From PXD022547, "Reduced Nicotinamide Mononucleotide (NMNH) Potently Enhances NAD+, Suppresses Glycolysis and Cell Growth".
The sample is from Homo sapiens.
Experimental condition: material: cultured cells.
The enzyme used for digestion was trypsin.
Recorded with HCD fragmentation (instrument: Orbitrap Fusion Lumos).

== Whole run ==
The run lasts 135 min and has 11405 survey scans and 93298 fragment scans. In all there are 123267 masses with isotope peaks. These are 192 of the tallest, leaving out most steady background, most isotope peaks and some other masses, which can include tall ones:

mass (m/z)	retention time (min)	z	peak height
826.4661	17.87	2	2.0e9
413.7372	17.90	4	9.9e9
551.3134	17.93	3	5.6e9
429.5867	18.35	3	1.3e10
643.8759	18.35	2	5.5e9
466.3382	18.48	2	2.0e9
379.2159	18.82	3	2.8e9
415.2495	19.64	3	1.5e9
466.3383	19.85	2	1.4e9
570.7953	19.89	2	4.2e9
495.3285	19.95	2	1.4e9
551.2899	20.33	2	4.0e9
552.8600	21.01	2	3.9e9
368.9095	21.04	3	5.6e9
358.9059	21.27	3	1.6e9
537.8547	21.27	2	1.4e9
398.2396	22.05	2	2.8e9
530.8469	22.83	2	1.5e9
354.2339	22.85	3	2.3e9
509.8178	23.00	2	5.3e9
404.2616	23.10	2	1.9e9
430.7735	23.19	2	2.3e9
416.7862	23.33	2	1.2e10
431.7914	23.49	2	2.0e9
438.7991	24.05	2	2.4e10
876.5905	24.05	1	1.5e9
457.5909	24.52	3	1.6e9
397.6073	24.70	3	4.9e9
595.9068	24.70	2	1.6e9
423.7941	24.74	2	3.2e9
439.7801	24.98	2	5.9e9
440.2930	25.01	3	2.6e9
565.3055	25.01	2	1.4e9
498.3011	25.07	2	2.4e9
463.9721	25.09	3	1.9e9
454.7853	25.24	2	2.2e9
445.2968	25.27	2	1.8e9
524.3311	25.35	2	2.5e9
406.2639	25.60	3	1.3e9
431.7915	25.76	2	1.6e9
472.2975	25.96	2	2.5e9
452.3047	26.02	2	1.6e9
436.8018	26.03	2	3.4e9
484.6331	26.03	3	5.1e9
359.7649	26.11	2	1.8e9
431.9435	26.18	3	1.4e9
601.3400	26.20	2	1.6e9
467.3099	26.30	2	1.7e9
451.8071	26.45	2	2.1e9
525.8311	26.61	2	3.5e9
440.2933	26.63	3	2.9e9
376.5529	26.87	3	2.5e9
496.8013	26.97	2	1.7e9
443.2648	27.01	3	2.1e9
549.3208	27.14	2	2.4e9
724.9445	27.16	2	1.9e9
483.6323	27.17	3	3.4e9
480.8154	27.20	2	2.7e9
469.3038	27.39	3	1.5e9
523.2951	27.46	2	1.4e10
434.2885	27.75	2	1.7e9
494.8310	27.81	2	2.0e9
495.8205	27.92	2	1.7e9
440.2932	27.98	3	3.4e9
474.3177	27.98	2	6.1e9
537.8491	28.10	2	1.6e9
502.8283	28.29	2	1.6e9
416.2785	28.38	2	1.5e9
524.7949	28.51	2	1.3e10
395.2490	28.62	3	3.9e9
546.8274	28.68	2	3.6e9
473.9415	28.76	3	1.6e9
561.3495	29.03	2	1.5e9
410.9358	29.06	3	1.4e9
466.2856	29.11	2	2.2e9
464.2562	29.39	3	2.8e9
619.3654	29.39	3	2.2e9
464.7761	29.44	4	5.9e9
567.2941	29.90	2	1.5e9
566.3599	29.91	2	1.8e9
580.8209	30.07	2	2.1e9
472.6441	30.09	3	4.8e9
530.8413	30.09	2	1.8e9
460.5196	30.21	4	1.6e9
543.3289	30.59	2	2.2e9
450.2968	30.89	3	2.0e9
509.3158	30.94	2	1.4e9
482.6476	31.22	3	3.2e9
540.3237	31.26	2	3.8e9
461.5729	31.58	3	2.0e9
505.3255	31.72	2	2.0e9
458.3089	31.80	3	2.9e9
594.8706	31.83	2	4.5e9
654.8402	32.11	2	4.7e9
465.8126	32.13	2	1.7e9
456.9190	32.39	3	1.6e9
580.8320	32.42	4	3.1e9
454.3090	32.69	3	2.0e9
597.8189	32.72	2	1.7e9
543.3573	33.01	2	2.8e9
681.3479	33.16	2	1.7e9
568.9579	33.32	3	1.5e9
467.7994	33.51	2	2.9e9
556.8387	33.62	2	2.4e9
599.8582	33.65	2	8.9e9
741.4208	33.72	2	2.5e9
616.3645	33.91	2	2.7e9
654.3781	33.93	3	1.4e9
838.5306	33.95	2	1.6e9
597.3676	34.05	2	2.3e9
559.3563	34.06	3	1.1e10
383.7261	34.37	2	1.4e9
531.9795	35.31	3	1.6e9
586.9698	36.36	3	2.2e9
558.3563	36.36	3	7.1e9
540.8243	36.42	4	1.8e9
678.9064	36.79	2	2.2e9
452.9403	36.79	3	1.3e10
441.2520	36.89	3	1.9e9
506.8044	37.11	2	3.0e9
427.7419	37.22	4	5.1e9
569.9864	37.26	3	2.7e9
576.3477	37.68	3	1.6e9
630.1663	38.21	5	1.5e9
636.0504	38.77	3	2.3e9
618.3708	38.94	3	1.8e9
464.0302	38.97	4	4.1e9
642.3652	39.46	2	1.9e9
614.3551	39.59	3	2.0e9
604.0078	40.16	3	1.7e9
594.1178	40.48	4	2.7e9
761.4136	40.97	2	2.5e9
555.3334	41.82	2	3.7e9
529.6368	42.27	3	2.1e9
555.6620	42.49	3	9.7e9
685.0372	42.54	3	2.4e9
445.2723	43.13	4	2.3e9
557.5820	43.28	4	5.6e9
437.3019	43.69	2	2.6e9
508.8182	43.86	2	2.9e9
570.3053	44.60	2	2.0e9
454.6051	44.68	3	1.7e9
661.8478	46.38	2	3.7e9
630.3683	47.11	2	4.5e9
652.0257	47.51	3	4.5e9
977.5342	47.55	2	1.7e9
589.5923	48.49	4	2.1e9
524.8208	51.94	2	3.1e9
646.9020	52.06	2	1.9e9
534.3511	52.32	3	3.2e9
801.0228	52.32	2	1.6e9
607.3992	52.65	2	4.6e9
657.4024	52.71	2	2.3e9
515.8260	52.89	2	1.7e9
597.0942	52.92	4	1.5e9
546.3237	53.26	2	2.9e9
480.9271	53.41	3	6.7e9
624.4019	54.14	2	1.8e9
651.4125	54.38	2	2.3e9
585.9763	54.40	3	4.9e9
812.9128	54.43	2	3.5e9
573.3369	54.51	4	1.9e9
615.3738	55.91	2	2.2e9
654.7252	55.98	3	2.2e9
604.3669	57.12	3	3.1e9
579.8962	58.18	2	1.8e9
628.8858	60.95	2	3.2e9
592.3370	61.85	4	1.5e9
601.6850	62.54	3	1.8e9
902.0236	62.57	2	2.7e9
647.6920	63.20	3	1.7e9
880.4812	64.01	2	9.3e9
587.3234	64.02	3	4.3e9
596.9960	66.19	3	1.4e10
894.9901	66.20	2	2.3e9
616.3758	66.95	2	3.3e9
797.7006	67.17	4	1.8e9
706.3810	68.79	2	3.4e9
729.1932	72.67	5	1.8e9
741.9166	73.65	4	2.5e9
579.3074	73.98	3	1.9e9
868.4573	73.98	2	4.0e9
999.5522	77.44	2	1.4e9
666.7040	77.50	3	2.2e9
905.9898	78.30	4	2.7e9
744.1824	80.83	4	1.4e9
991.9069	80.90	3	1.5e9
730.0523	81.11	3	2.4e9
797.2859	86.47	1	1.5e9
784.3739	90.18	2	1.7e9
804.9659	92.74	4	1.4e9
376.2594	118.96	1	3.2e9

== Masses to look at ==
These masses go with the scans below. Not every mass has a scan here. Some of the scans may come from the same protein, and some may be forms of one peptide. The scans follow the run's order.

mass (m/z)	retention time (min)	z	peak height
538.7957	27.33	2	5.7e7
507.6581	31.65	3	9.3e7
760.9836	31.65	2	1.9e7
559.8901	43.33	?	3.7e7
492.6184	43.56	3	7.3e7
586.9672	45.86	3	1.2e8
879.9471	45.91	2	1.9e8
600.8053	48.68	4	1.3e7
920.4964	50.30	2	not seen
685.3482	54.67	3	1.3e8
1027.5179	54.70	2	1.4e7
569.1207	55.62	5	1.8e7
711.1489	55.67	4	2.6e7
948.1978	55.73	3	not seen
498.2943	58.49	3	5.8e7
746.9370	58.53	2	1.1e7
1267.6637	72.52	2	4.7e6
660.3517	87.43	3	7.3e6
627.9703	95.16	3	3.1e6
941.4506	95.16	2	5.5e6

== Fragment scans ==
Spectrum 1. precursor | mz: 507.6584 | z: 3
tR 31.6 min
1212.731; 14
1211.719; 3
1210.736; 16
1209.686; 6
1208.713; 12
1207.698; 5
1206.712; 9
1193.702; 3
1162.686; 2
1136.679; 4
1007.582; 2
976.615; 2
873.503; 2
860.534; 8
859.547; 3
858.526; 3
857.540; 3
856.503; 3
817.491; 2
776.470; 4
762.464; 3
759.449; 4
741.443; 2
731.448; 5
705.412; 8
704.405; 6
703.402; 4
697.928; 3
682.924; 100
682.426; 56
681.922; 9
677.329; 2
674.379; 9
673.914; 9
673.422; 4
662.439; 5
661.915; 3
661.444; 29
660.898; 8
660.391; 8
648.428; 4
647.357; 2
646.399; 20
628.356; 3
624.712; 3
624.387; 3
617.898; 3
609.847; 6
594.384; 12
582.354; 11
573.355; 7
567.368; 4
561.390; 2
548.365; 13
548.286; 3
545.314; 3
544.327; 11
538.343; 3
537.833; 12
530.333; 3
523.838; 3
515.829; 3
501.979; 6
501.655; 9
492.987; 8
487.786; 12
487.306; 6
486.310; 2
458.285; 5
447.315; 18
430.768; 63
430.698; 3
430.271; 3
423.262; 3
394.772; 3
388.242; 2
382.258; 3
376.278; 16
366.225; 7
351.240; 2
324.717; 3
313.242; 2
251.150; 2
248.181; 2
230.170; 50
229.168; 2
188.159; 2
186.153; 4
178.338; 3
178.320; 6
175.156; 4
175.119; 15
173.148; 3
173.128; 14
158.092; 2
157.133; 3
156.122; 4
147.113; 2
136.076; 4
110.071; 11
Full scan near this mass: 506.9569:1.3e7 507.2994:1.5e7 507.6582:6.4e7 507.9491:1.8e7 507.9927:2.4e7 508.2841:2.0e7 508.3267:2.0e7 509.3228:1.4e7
Proposed peptides: {"[+229.1629]-GTK[+229.1629]DLTAK[+229.1629]": 0.99}
Annotation: y1 (376.278) | y2 (447.315) | y3 (548.365) | y4 (661.444) | y5 (776.470) | y6^2 (567.368) | y7^2 (617.898) | b2 (388.242) | b4 (860.534) | b4^2 (430.768) | b5^2 (487.306) | b6^2 (537.833) | b7^2 (573.355) | y5-NH3 (759.449) | prec-H2O^3 (501.655) | prec-NH3^3 (501.979) | whole tag (230.170)

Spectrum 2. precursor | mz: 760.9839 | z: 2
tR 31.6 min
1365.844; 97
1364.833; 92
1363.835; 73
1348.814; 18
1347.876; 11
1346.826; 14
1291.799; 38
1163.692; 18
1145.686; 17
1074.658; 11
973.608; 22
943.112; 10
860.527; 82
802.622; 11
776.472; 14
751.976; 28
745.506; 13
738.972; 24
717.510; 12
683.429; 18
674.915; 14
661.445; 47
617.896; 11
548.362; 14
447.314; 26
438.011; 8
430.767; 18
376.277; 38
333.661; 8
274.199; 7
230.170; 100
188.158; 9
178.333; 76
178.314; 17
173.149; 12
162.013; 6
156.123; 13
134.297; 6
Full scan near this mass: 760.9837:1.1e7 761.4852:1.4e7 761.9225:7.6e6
Same neutral mass as scan 1, in a different charge state and at about the same time. Shared peaks include that scan's b4, b4^2, y1, y2, y3, y4, y5 and y7^2.
Proposed peptides: {"[+229.1629]-GTK[+229.1629]DLTAK[+229.1629]": 0.99}
Annotation: y1 (376.277) | y2 (447.314) | y3 (548.362) | y4 (661.445) | y5 (776.472) | y7^2 (617.896) | b3 (745.506) | b4 (860.527) | b4^2 (430.767) | b5 (973.608) | b6 (1074.658) | b7 (1145.686) | a3 (717.510) | prec-H2O^2 (751.976) | whole tag (230.170)

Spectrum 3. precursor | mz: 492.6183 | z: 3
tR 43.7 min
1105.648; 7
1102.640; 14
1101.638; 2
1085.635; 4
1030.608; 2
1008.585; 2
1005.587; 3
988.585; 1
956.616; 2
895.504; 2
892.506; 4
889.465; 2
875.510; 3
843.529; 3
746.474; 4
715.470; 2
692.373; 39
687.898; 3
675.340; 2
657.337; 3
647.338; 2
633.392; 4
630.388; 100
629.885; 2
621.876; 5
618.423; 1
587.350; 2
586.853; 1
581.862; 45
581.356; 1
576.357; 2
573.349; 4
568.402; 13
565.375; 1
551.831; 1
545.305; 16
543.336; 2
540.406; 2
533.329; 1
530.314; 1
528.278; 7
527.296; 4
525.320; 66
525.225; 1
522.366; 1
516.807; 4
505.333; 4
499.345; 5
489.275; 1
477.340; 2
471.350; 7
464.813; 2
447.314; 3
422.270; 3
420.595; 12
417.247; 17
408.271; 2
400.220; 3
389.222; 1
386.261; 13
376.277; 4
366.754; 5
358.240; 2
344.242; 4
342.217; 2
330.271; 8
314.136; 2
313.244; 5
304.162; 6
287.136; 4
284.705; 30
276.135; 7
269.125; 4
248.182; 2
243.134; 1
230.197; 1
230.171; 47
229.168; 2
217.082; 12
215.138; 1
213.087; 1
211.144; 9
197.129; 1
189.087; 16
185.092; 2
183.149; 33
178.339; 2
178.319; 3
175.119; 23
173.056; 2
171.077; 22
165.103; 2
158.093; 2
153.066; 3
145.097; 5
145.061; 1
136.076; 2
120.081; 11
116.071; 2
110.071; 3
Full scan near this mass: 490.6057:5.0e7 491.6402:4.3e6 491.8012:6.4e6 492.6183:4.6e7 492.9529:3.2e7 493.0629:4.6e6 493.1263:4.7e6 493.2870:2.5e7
Proposed peptides: {"TDPLK[+229.1629]FQIER": 0.99}
Annotation: y1 (175.119) | y2 (304.162) | y3 (417.247) | y4 (545.305) | y5 (692.373) | y6^2 (525.320) | y7^2 (581.862) | y8^2 (630.388) | y8^3 (420.595) | y9^2 (687.898) | b2 (217.082) | b3 (314.136) | b8^2 (586.853) | y1-NH3 (158.093) | y2-NH3 (287.136) | y3-NH3 (400.220) | y4-H2O (527.296) | y4-NH3 (528.278) | y6-NH3^2 (516.807) | y7-NH3^2 (573.349) | y8-NH3^2 (621.876) | a2 (189.087) | int. PL-CO (183.149) | int. DP-CO (185.092) | int. PL (211.144) | int. DP (213.087) | int. IE-CO (215.138) | int. IE (243.134) | int. FQ (276.135) | int. FQI (389.222) | int. LK[+229.1629] (471.350) | int. K[+229.1629]F-CO (477.340) | int. K[+229.1629]F (505.333) | int. PLK[+229.1629] (568.402) | int. LK[+229.1629]F (618.423) | int. K[+229.1629]FQ (633.392) | int. PLK[+229.1629]F (715.470) | int. LK[+229.1629]FQ (746.474) | int. PLK[+229.1629]FQ (843.529) | int. PLK[+229.1629]FQI (956.616) | Imm-F (120.081) | whole tag (230.171) | b8^2 iso1 (587.350)

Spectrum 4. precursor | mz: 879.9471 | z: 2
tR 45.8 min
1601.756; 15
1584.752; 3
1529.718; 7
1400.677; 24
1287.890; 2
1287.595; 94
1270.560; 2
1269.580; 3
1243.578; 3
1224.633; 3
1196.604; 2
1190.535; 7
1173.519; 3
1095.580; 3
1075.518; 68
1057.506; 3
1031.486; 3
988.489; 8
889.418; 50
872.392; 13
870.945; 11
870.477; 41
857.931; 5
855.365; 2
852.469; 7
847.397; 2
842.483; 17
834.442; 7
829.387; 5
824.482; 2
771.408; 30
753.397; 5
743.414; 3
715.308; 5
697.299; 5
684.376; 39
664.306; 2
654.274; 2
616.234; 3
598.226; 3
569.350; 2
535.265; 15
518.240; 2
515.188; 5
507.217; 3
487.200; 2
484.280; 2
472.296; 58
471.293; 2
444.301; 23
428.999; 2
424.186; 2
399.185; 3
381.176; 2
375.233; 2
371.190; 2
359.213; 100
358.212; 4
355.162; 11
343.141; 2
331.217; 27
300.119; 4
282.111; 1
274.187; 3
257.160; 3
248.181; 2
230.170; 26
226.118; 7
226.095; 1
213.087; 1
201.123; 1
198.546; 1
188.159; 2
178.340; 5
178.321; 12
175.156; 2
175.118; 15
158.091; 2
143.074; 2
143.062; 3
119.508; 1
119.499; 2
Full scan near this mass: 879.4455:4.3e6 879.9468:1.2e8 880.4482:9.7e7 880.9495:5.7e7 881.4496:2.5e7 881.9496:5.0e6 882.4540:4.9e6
Proposed peptides: {"[+229.1629]-ELPDSVPQEC[+57.0215]TVR": 0.99}
Annotation: y1 (175.118) | y2 (274.187) | y3 (375.233) | y4 (535.265) | y5 (664.306) | y7 (889.418) | y8 (988.489) | y9 (1075.518) | y10 (1190.535) | y11 (1287.595) | y12 (1400.677) | b1 (359.213) | b2 (472.296) | b3 (569.350) | b4 (684.376) | b5 (771.408) | b6 (870.477) | b8 (1095.580) | b9 (1224.633) | y1-NH3 (158.091) | y2-NH3 (257.160) | y3-NH3 (358.212) | y4-NH3 (518.240) | y7-NH3 (872.392) | y9-H2O (1057.506) | y10-NH3 (1173.519) | y11-H2O (1269.580) | y11-NH3 (1270.560) | b5-H2O (753.397) | b6-H2O (852.469) | a1 (331.217) | a2 (444.301) | a5 (743.414) | a6 (842.483) | prec-H2O^2 (870.945) | int. TV (201.123) | int. PD (213.087) | int. PQ (226.118) | int. PDS (300.119) | int. PQE (355.162) | int. PDSV (399.185) | int. PQEC[+57.0215] (515.188) | int. PQEC[+57.0215]T (616.234) | int. PQEC[+57.0215]TV (715.308) | whole tag (230.170)

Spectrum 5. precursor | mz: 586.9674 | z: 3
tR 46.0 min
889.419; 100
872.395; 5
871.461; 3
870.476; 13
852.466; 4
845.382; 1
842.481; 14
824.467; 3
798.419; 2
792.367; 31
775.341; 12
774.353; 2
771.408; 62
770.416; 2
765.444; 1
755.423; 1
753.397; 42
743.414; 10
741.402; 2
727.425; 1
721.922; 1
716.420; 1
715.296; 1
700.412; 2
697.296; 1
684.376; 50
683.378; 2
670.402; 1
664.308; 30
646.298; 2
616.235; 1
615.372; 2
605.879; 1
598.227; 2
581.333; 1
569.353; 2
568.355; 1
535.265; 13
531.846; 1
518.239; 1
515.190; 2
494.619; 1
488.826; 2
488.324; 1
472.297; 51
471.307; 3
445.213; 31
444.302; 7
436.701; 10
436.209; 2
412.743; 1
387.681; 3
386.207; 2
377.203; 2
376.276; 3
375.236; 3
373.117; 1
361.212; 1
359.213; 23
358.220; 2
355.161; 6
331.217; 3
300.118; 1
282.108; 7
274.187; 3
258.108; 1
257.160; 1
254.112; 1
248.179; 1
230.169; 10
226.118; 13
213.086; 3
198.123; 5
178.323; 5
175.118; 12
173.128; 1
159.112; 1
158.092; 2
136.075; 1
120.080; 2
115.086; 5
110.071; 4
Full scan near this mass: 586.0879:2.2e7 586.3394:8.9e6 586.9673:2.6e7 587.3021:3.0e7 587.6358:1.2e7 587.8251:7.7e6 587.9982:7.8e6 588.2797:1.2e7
Same neutral mass as scan 4, in a different charge state and at about the same time. The peaks in common include that scan's b5, b6, y1, y2, y3, y4, y5 and y7.
Proposed peptides: {"[+229.1629]-ELPDSVPQEC[+57.0215]TVR": 0.99}
Annotation: y1 (175.118) | y2 (274.187) | y3 (375.236) | y4 (535.265) | y5 (664.308) | y6 (792.367) | y7 (889.419) | y7^2 (445.213) | b1 (359.213) | b2 (472.297) | b3 (569.353) | b4 (684.376) | b5 (771.408) | b6 (870.476) | y1-NH3 (158.092) | y2-NH3 (257.160) | y4-NH3 (518.239) | y5-H2O (646.298) | y6-H2O (774.353) | y6-NH3 (775.341) | y6-H2O^2 (387.681) | y7-NH3 (872.395) | y7-H2O^2 (436.209) | y7-NH3^2 (436.701) | b5-H2O (753.397) | b6-H2O (852.466) | a1 (331.217) | a2 (444.302) | a5 (743.414) | a6 (842.481) | int. PQ-CO (198.123) | int. PD (213.086) | int. PQ (226.118) | int. QE (258.108) | int. PDS-H2O (282.108) | int. PDS (300.118) | int. PQE (355.161) | int. PQEC[+57.0215] (515.190) | int. PQEC[+57.0215]T (616.235) | whole tag (230.169)

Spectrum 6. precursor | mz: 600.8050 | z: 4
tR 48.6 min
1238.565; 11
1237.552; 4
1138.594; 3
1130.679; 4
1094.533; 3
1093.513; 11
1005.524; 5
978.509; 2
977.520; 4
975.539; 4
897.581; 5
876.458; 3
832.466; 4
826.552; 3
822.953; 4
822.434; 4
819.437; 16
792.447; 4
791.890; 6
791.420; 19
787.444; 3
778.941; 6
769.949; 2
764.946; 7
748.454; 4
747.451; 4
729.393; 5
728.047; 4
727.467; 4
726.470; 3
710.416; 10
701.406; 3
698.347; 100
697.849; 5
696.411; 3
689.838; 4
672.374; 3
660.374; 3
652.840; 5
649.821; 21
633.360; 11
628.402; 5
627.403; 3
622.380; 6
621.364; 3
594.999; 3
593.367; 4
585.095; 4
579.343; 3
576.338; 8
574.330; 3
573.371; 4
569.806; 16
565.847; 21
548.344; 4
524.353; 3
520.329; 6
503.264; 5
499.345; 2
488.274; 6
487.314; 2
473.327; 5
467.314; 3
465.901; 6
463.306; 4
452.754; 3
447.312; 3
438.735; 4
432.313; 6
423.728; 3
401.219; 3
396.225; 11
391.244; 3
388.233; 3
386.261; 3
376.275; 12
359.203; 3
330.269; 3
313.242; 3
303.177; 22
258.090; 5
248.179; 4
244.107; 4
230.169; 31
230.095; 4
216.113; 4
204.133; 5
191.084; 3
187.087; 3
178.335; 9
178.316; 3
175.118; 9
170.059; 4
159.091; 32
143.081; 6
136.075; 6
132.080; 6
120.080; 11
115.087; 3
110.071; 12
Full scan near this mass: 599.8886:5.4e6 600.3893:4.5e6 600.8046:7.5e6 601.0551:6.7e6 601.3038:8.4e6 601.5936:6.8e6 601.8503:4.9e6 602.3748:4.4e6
Proposed peptides: {"SMK[+229.1629]GWWPC[+57.0215]YAEK[+229.1629]DGAR": 0.99}
Annotation: y1 (175.118) | y3 (303.177) | y5^2 (388.233) | y6^2 (452.754) | y7 (975.539) | y7^2 (488.274) | y8 (1138.594) | y8^2 (569.806) | y9^2 (649.821) | y10^2 (698.347) | y10^3 (465.901) | y14^3 (728.047) | b3 (576.338) | b4 (633.360) | b5 (819.437) | b6 (1005.524) | b6^2 (503.264) | y10-NH3^2 (689.838) | b5-H2O^2 (401.219) | a2 (191.084) | a3 (548.344) | a6 (977.520) | int. GW-CO (216.113) | int. PC[+57.0215]-CO (230.095) | int. GW (244.107) | int. PC[+57.0215] (258.090) | int. K[+229.1629]GWW (787.444) | Imm-Y (136.075) | Imm-W (159.091) | whole tag (230.169)

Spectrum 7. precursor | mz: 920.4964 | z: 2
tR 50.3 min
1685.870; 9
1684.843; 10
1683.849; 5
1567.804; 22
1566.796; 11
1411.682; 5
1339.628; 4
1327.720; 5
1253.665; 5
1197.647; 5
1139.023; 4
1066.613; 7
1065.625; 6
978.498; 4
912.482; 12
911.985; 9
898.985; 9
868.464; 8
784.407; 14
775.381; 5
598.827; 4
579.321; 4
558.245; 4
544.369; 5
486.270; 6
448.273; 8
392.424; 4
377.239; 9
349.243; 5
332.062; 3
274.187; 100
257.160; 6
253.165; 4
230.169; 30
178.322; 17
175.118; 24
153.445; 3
Proposed peptides: {"[+229.1629]-FAMK[+229.1629]EMGTPDVR": 0.99}
Annotation: y1 (175.118) | y2 (274.187) | y4 (486.270) | y7 (775.381) | b1 (377.239) | b2 (448.273) | b3 (579.321) | b5 (1065.625) | b6^2 (598.827) | b7 (1253.665) | b10 (1566.796) | y2-NH3 (257.160) | a1 (349.243) | prec-NH3^2 (911.985) | whole tag (230.169) | prec-NH3^2 iso1 (912.482)

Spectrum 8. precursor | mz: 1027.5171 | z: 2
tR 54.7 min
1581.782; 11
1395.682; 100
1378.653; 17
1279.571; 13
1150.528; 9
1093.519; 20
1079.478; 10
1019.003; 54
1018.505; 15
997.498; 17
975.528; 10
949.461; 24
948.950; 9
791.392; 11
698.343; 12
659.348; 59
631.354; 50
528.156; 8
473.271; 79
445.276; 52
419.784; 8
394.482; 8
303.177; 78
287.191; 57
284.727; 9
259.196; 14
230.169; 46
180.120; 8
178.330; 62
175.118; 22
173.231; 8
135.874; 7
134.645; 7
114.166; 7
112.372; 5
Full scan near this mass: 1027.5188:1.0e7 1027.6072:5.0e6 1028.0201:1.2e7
Against scan 6, the neutral mass is about 346.17 Da lighter. The peaks in common include scan 6's y1, y3, y7 and y10^2. Moved by the same mass: scan 6's b4 to 287.191 (b1 here), b5 to 473.271 (b2 here), b6 to 659.348 (b3 here).
Proposed peptides: {"[+229.1629]-GWWPC[+57.0215]YAEK[+229.1629]DGAR": 0.99}
Annotation: y1 (175.118) | y3 (303.177) | y7 (975.528) | y10 (1395.682) | y10^2 (698.343) | y11 (1581.782) | y11^2 (791.392) | b1 (287.191) | b2 (473.271) | b3 (659.348) | b6 (1079.478) | b7 (1150.528) | b8 (1279.571) | y10-NH3 (1378.653) | a1 (259.196) | a2 (445.276) | a3 (631.354) | prec-H2O^2 (1018.505) | prec-NH3^2 (1019.003) | whole tag (230.169)

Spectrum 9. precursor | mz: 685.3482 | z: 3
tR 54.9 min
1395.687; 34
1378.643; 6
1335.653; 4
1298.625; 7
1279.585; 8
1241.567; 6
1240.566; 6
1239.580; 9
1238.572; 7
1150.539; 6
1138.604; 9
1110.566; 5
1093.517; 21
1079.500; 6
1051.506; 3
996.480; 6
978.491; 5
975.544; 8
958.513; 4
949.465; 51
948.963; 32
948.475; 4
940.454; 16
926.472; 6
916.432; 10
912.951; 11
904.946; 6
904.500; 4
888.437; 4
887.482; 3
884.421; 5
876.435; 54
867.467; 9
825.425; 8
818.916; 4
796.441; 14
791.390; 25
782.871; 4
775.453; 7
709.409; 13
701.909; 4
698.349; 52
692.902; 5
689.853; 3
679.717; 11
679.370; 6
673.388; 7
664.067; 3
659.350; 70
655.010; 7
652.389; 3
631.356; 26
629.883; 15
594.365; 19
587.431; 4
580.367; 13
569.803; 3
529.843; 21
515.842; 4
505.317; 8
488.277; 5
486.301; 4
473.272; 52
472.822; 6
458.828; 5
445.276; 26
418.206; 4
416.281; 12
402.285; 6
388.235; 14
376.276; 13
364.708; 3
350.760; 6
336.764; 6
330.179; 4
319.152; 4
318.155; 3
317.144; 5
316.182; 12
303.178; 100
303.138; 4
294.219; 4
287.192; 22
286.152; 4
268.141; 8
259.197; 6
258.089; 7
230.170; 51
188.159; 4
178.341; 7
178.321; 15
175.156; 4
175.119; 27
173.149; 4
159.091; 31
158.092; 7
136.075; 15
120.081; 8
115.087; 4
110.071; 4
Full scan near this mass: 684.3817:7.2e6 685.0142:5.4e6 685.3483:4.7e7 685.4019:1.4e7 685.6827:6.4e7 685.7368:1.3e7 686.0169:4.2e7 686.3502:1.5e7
Same neutral mass as scan 8, at another charge and at about the same time. The peaks in common include that scan's b7, b8, y1, y3, y7, y10, y10^2 and y11^2.
Proposed peptides: {"[+229.1629]-GWWPC[+57.0215]YAEK[+229.1629]DGAR": 0.99}
Annotation: y1 (175.119) | y3 (303.178) | y4 (418.206) | y5 (775.453) | y5^2 (388.235) | y6 (904.500) | y7 (975.544) | y7^2 (488.277) | y8 (1138.604) | y8^2 (569.803) | y9 (1298.625) | y10 (1395.687) | y10^2 (698.349) | y11^2 (791.390) | y12^2 (884.421) | b1 (287.192) | b2 (473.272) | b3 (659.350) | b5 (916.432) | b6 (1079.500) | b7 (1150.539) | b8 (1279.585) | b9^2 (818.916) | b10^2 (876.435) | b11^2 (904.946) | b12^2 (940.454) | y1-NH3 (158.092) | y3-NH3 (286.152) | y6-NH3 (887.482) | y7-NH3 (958.513) | y10-NH3 (1378.643) | y11-NH3^2 (782.871) | a1 (259.197) | a2 (445.276) | a3 (631.356) | a5 (888.437) | a6 (1051.506) | int. PC[+57.0215] (258.089) | int. PC[+57.0215]YAEK[+229.1629] (978.491) | Imm-Y (136.075) | Imm-W (159.091) | whole tag (230.170)
Likely co-fragmented peptide: [+229.1629]-K[+229.1629]IMLNEASGFEK[+229.1629], charge 3, m/z 685.40; its peaks: y1 (376.276) | y2 (505.317) | y3 (652.389) | y4 (709.409) | y5 (796.441) | y8 (1110.566)

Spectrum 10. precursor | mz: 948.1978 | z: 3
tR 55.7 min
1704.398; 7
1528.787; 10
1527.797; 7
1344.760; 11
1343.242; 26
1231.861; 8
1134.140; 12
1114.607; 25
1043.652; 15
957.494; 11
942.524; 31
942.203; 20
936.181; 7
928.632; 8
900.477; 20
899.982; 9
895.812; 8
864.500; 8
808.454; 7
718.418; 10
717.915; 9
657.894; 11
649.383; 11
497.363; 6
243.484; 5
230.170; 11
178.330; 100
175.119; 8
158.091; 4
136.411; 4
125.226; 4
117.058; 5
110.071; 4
Proposed peptides: {"[+229.1629]-K[+229.1629]VIEDRDHYIPNTLNPVFGR selected as M+1": 0.90}
Annotation: y1 (175.119) | y10 (1114.607) | y13 (1527.797) | y15^2 (899.982) | y16^2 (957.494) | b4 (928.632) | b5 (1043.652) | b7^2 (657.894) | b10^2 (864.500) | b15^2 (1134.140) | y1-NH3 (158.091) | b7-NH3^2 (649.383) | b8-NH3^2 (717.915) | prec-NH3^3 (942.203) | Imm-H (110.071) | whole tag (230.170) | b8-NH3^2 iso1 (718.418) | y15^2 iso1 (900.477) | y13 iso1 (1528.787)

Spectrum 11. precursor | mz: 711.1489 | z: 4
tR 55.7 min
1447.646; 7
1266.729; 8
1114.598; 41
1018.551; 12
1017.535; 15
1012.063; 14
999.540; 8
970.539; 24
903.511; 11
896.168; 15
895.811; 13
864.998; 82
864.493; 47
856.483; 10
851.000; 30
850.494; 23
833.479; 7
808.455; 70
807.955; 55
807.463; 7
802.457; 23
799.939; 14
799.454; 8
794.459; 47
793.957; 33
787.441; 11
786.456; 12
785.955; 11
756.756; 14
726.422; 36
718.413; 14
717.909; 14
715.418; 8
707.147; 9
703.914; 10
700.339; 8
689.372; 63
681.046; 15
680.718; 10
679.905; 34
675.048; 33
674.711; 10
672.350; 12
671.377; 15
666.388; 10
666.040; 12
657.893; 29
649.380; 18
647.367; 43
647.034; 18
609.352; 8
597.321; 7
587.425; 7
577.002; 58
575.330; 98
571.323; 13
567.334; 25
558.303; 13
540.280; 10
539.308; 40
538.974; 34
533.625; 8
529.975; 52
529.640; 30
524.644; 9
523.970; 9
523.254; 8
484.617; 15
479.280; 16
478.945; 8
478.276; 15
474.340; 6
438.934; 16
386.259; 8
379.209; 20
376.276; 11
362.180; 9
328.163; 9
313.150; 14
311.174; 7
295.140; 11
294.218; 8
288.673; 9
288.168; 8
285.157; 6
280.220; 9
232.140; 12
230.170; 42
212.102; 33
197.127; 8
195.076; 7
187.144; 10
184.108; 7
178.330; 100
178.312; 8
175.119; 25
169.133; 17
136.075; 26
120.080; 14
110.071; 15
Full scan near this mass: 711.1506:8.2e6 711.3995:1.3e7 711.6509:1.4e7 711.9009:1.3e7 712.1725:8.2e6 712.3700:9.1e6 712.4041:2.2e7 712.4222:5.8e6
Proposed peptides: {"[+229.1629]-K[+229.1629]VIEDRDHYIPNTLNPVFGR": 0.99}
Annotation: y1 (175.119) | y2 (232.140) | y3 (379.209) | y4 (478.276) | y5 (575.330) | y5^2 (288.168) | y6 (689.372) | y7 (802.457) | y8 (903.511) | y9 (1017.535) | y10 (1114.598) | b1 (587.425) | b1^2 (294.218) | b7^2 (657.893) | b7^3 (438.934) | b8^2 (726.422) | b8^3 (484.617) | b9^2 (807.955) | b9^3 (538.974) | b10^2 (864.493) | b12^3 (647.034) | b13^3 (680.718) | b14^3 (718.413) | y3-NH3 (362.180) | y5-NH3 (558.303) | y6-NH3 (672.350) | y9-H2O (999.540) | b7-NH3^2 (649.380) | b8-NH3^2 (717.909) | b13-NH3^2 (1012.063) | int. PNT-H2O (295.140) | int. NPV (311.174) | int. PNT (313.150) | int. PNTLN (540.280) | Imm-H (110.071) | Imm-F (120.080) | Imm-Y (136.075) | whole tag (230.170) | b9^3 iso1 (539.308) | b9^2 iso1 (808.455) | b10^2 iso1 (864.998)

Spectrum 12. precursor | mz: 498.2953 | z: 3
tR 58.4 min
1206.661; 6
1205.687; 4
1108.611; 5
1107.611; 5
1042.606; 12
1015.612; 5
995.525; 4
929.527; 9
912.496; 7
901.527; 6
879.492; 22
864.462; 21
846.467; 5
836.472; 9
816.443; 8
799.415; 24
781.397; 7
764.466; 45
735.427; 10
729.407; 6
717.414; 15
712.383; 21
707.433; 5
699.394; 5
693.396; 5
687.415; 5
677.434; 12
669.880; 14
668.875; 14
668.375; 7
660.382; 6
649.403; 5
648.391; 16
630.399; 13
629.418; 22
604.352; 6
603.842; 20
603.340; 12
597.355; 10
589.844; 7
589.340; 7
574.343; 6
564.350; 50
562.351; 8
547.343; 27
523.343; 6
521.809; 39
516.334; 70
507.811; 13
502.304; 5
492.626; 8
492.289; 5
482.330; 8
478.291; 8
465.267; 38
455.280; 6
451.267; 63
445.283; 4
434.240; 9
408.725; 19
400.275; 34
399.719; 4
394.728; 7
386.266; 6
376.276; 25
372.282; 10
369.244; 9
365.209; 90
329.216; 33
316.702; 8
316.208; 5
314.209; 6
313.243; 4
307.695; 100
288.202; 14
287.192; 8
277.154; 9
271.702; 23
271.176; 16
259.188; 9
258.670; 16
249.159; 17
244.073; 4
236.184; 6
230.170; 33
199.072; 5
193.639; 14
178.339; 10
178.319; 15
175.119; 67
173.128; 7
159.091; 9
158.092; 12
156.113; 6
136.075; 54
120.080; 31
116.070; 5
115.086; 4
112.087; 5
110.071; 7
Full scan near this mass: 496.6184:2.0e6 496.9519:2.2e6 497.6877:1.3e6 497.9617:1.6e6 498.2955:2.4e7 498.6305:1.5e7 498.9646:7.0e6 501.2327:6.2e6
Proposed peptides: {"[+229.1629]-RLDDSLLYLR": 0.99}
Annotation: y1 (175.119) | y2 (288.202) | y3 (451.267) | y4 (564.350) | y5 (677.434) | y6 (764.466) | y7 (879.492) | y9 (1107.611) | b1^2 (193.639) | b3^2 (307.695) | b4 (729.407) | b4^2 (365.209) | b5 (816.443) | b5^2 (408.725) | b6 (929.527) | b6^2 (465.267) | b7 (1042.606) | b7^2 (521.809) | b8^2 (603.340) | y1-NH3 (158.092) | y2-NH3 (271.176) | y3-NH3 (434.240) | b2-NH3 (482.330) | b3-NH3 (597.355) | b4-NH3 (712.383) | b5-NH3 (799.415) | b5-H2O^2 (399.719) | b6-NH3 (912.496) | a6 (901.527) | prec-H2O^3 (492.289) | int. LY-CO (249.159) | int. LY (277.154) | int. SLL (314.209) | Imm-R-NH3 (112.087) | Imm-Y (136.075) | whole tag (230.170) | prec-H2O^3 iso1 (492.626) | y9 iso1 (1108.611)

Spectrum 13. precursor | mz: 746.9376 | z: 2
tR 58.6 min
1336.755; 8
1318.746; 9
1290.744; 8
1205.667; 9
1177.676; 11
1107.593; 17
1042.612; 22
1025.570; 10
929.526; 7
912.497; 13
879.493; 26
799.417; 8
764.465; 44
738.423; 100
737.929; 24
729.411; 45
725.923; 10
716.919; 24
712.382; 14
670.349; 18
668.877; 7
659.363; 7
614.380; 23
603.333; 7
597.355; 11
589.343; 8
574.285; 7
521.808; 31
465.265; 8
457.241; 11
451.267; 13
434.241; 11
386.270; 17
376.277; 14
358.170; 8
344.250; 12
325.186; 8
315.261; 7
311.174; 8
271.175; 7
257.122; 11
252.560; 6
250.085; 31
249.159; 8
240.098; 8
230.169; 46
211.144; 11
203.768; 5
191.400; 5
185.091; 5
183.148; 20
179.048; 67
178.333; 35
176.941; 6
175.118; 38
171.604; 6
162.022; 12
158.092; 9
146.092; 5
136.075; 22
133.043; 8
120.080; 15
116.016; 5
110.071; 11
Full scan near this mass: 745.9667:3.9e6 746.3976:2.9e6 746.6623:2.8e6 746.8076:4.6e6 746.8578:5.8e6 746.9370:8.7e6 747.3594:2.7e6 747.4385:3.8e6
Same neutral mass as scan 12, at another charge and at about the same time. Shared peaks include that scan's b7, b7^2, b8^2, y1, y3, y6, y7 and y9.
Proposed peptides: {"[+229.1629]-RLDDSLLYLR": 0.99}
Annotation: y1 (175.118) | y3 (451.267) | y6 (764.465) | y7 (879.493) | y9 (1107.593) | b1 (386.270) | b3 (614.380) | b4 (729.411) | b6 (929.526) | b6^2 (465.265) | b7 (1042.612) | b7^2 (521.808) | b8 (1205.667) | b8^2 (603.333) | b9 (1318.746) | y1-NH3 (158.092) | y2-NH3 (271.175) | y3-NH3 (434.241) | b3-NH3 (597.355) | b4-NH3 (712.382) | b5-NH3 (799.417) | b6-NH3 (912.497) | b7-NH3 (1025.570) | a8 (1177.676) | prec-H2O^2 (737.929) | prec-NH3^2 (738.423) | Imm-Y (136.075) | whole tag (230.169)

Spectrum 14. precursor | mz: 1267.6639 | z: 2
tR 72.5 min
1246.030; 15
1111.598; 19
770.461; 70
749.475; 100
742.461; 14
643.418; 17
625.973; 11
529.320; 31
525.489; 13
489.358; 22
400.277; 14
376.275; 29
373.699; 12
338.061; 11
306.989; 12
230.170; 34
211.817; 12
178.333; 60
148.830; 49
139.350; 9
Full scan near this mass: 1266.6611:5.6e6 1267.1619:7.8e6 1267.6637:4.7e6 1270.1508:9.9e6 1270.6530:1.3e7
Proposed peptides: {"[+229.1629]-GLELQPQDNNGLC[+57.0215]DPYIK[+229.1629] selected as M+2": 0.90}
Annotation: y1 (376.275) | y2 (489.358) | y4 (749.475) | b2 (400.277) | b3 (529.320) | b5 (770.461) | a5 (742.461) | whole tag (230.170)

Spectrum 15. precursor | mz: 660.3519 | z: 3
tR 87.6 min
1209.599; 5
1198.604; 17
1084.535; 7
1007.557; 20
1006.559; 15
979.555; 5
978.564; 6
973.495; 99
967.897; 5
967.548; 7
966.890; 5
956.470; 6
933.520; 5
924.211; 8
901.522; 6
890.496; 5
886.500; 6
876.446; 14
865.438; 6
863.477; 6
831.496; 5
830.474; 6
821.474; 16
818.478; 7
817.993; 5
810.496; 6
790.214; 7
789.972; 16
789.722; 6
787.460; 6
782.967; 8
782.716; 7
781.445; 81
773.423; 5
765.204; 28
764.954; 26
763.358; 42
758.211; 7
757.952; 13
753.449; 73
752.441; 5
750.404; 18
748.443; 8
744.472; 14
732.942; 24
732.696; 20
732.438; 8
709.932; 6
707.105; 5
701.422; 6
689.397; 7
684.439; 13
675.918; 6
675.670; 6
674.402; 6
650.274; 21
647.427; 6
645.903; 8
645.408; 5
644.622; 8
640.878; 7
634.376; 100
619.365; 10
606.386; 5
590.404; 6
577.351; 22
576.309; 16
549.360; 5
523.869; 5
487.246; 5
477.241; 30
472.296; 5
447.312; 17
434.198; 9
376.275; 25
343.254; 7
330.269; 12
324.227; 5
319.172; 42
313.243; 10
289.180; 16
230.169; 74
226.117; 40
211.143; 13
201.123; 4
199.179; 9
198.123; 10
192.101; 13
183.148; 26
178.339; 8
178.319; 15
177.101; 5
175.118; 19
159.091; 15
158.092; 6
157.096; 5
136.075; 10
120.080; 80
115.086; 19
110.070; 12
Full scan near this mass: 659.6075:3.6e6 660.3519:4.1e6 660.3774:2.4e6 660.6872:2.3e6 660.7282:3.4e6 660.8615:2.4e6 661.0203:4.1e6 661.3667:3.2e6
Proposed peptides: {"[+229.1629]-FK[+72.0211]GFPQPILSEDGSR": 0.75, "another sequence or form": 0.25}
Annotation: y1 (175.118) | y3 (319.172) | y4 (434.198) | y6 (650.274) | y7 (763.358) | y8 (876.446) | y9 (973.495) | y9^2 (487.246) | y11 (1198.604) | b2 (577.351) | b2^2 (289.180) | b3 (634.376) | b4 (781.445) | b6 (1006.559) | b11^2 (773.423) | y1-NH3 (158.092) | y9-NH3 (956.470) | y10-NH3 (1084.535) | a2 (549.360) | a3 (606.386) | a4 (753.449) | a6 (978.564) | int. PIL (324.227) | Imm-F (120.080) | whole tag (230.169)

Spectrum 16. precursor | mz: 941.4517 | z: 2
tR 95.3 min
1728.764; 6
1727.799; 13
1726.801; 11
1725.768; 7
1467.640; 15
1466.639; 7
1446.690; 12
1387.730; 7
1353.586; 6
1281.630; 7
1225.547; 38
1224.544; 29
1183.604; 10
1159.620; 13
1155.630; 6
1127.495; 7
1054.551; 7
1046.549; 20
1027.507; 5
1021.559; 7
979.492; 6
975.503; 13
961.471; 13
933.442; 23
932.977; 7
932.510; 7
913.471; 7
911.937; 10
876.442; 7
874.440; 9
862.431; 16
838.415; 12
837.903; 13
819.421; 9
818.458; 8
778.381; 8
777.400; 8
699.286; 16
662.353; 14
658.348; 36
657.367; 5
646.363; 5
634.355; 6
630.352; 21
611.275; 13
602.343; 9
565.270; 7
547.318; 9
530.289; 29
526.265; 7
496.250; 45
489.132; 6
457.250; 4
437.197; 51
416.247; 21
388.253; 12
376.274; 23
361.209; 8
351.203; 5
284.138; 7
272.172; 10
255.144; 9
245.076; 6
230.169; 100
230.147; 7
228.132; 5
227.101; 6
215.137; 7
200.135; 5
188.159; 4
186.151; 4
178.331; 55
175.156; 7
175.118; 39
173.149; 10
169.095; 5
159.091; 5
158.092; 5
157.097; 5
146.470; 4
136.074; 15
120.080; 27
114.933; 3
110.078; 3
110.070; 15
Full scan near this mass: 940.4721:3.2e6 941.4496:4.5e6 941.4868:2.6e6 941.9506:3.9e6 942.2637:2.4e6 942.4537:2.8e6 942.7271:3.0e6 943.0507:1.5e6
Proposed peptides: {"[+229.1629]-WNQPWLEFDMMR": 0.99}
Annotation: y1 (175.118) | y3 (437.197) | y5 (699.286) | y8 (1127.495) | y9 (1224.544) | y11 (1466.639) | b1 (416.247) | b2 (530.289) | b3 (658.348) | b6 (1054.551) | b7 (1183.604) | y1-NH3 (158.092) | a1 (388.253) | a3 (630.352) | int. PWLE (526.265) | Imm-F (120.080) | Imm-W (159.091) | whole tag (230.169) | y9 iso1 (1225.547)

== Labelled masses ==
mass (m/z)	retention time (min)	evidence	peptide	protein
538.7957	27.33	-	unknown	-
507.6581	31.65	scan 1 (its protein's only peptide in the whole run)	[+229.1629]-GTK[+229.1629]DLTAK[+229.1629]	SEC23B (rests on one peptide)
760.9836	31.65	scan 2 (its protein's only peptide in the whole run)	[+229.1629]-GTK[+229.1629]DLTAK[+229.1629]	SEC23B (rests on one peptide)
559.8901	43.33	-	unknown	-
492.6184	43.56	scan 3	TDPLK[+229.1629]FQIER	MRPL19
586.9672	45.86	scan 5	[+229.1629]-ELPDSVPQEC[+57.0215]TVR	MYOF
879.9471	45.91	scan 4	[+229.1629]-ELPDSVPQEC[+57.0215]TVR	MYOF
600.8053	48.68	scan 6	SMK[+229.1629]GWWPC[+57.0215]YAEK[+229.1629]DGAR	MYOF
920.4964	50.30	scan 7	[+229.1629]-FAMK[+229.1629]EMGTPDVR	RPL31
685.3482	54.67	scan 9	[+229.1629]-GWWPC[+57.0215]YAEK[+229.1629]DGAR	MYOF
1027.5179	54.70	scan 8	[+229.1629]-GWWPC[+57.0215]YAEK[+229.1629]DGAR	MYOF
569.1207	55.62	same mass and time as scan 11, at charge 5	[+229.1629]-K[+229.1629]VIEDRDHYIPNTLNPVFGR	MYOF
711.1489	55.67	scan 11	[+229.1629]-K[+229.1629]VIEDRDHYIPNTLNPVFGR	MYOF
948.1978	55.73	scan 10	[+229.1629]-K[+229.1629]VIEDRDHYIPNTLNPVFGR selected as M+1	MYOF
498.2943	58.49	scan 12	[+229.1629]-RLDDSLLYLR	MRPL19
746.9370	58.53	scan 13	[+229.1629]-RLDDSLLYLR	MRPL19
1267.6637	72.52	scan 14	[+229.1629]-GLELQPQDNNGLC[+57.0215]DPYIK[+229.1629] selected as M+2	MYOF
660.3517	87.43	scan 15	[+229.1629]-FK[+72.0211]GFPQPILSEDGSR (uncertain)	MYOF, if the peptide is right
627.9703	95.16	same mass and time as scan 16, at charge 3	[+229.1629]-WNQPWLEFDMMR	MRPL19
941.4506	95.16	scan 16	[+229.1629]-WNQPWLEFDMMR	MRPL19

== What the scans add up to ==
- Scans 3, 12, 13 and 16: 3 peptides of Large ribosomal subunit protein bL19m (MRPL19, P49406). These scans cover residues 87-96, 182-191 and 260-271 of its 292 residues.
- Scans 4, 5, 6, 8, 9, 10, 11 and 14: 5 peptides of Myoferlin (MYOF, Q9NZM1). These scans cover residues 1544-1556, 1562-1579, 1585-1604 and 1945-1960 of its 2061 residues. Scan 15 may belong here too.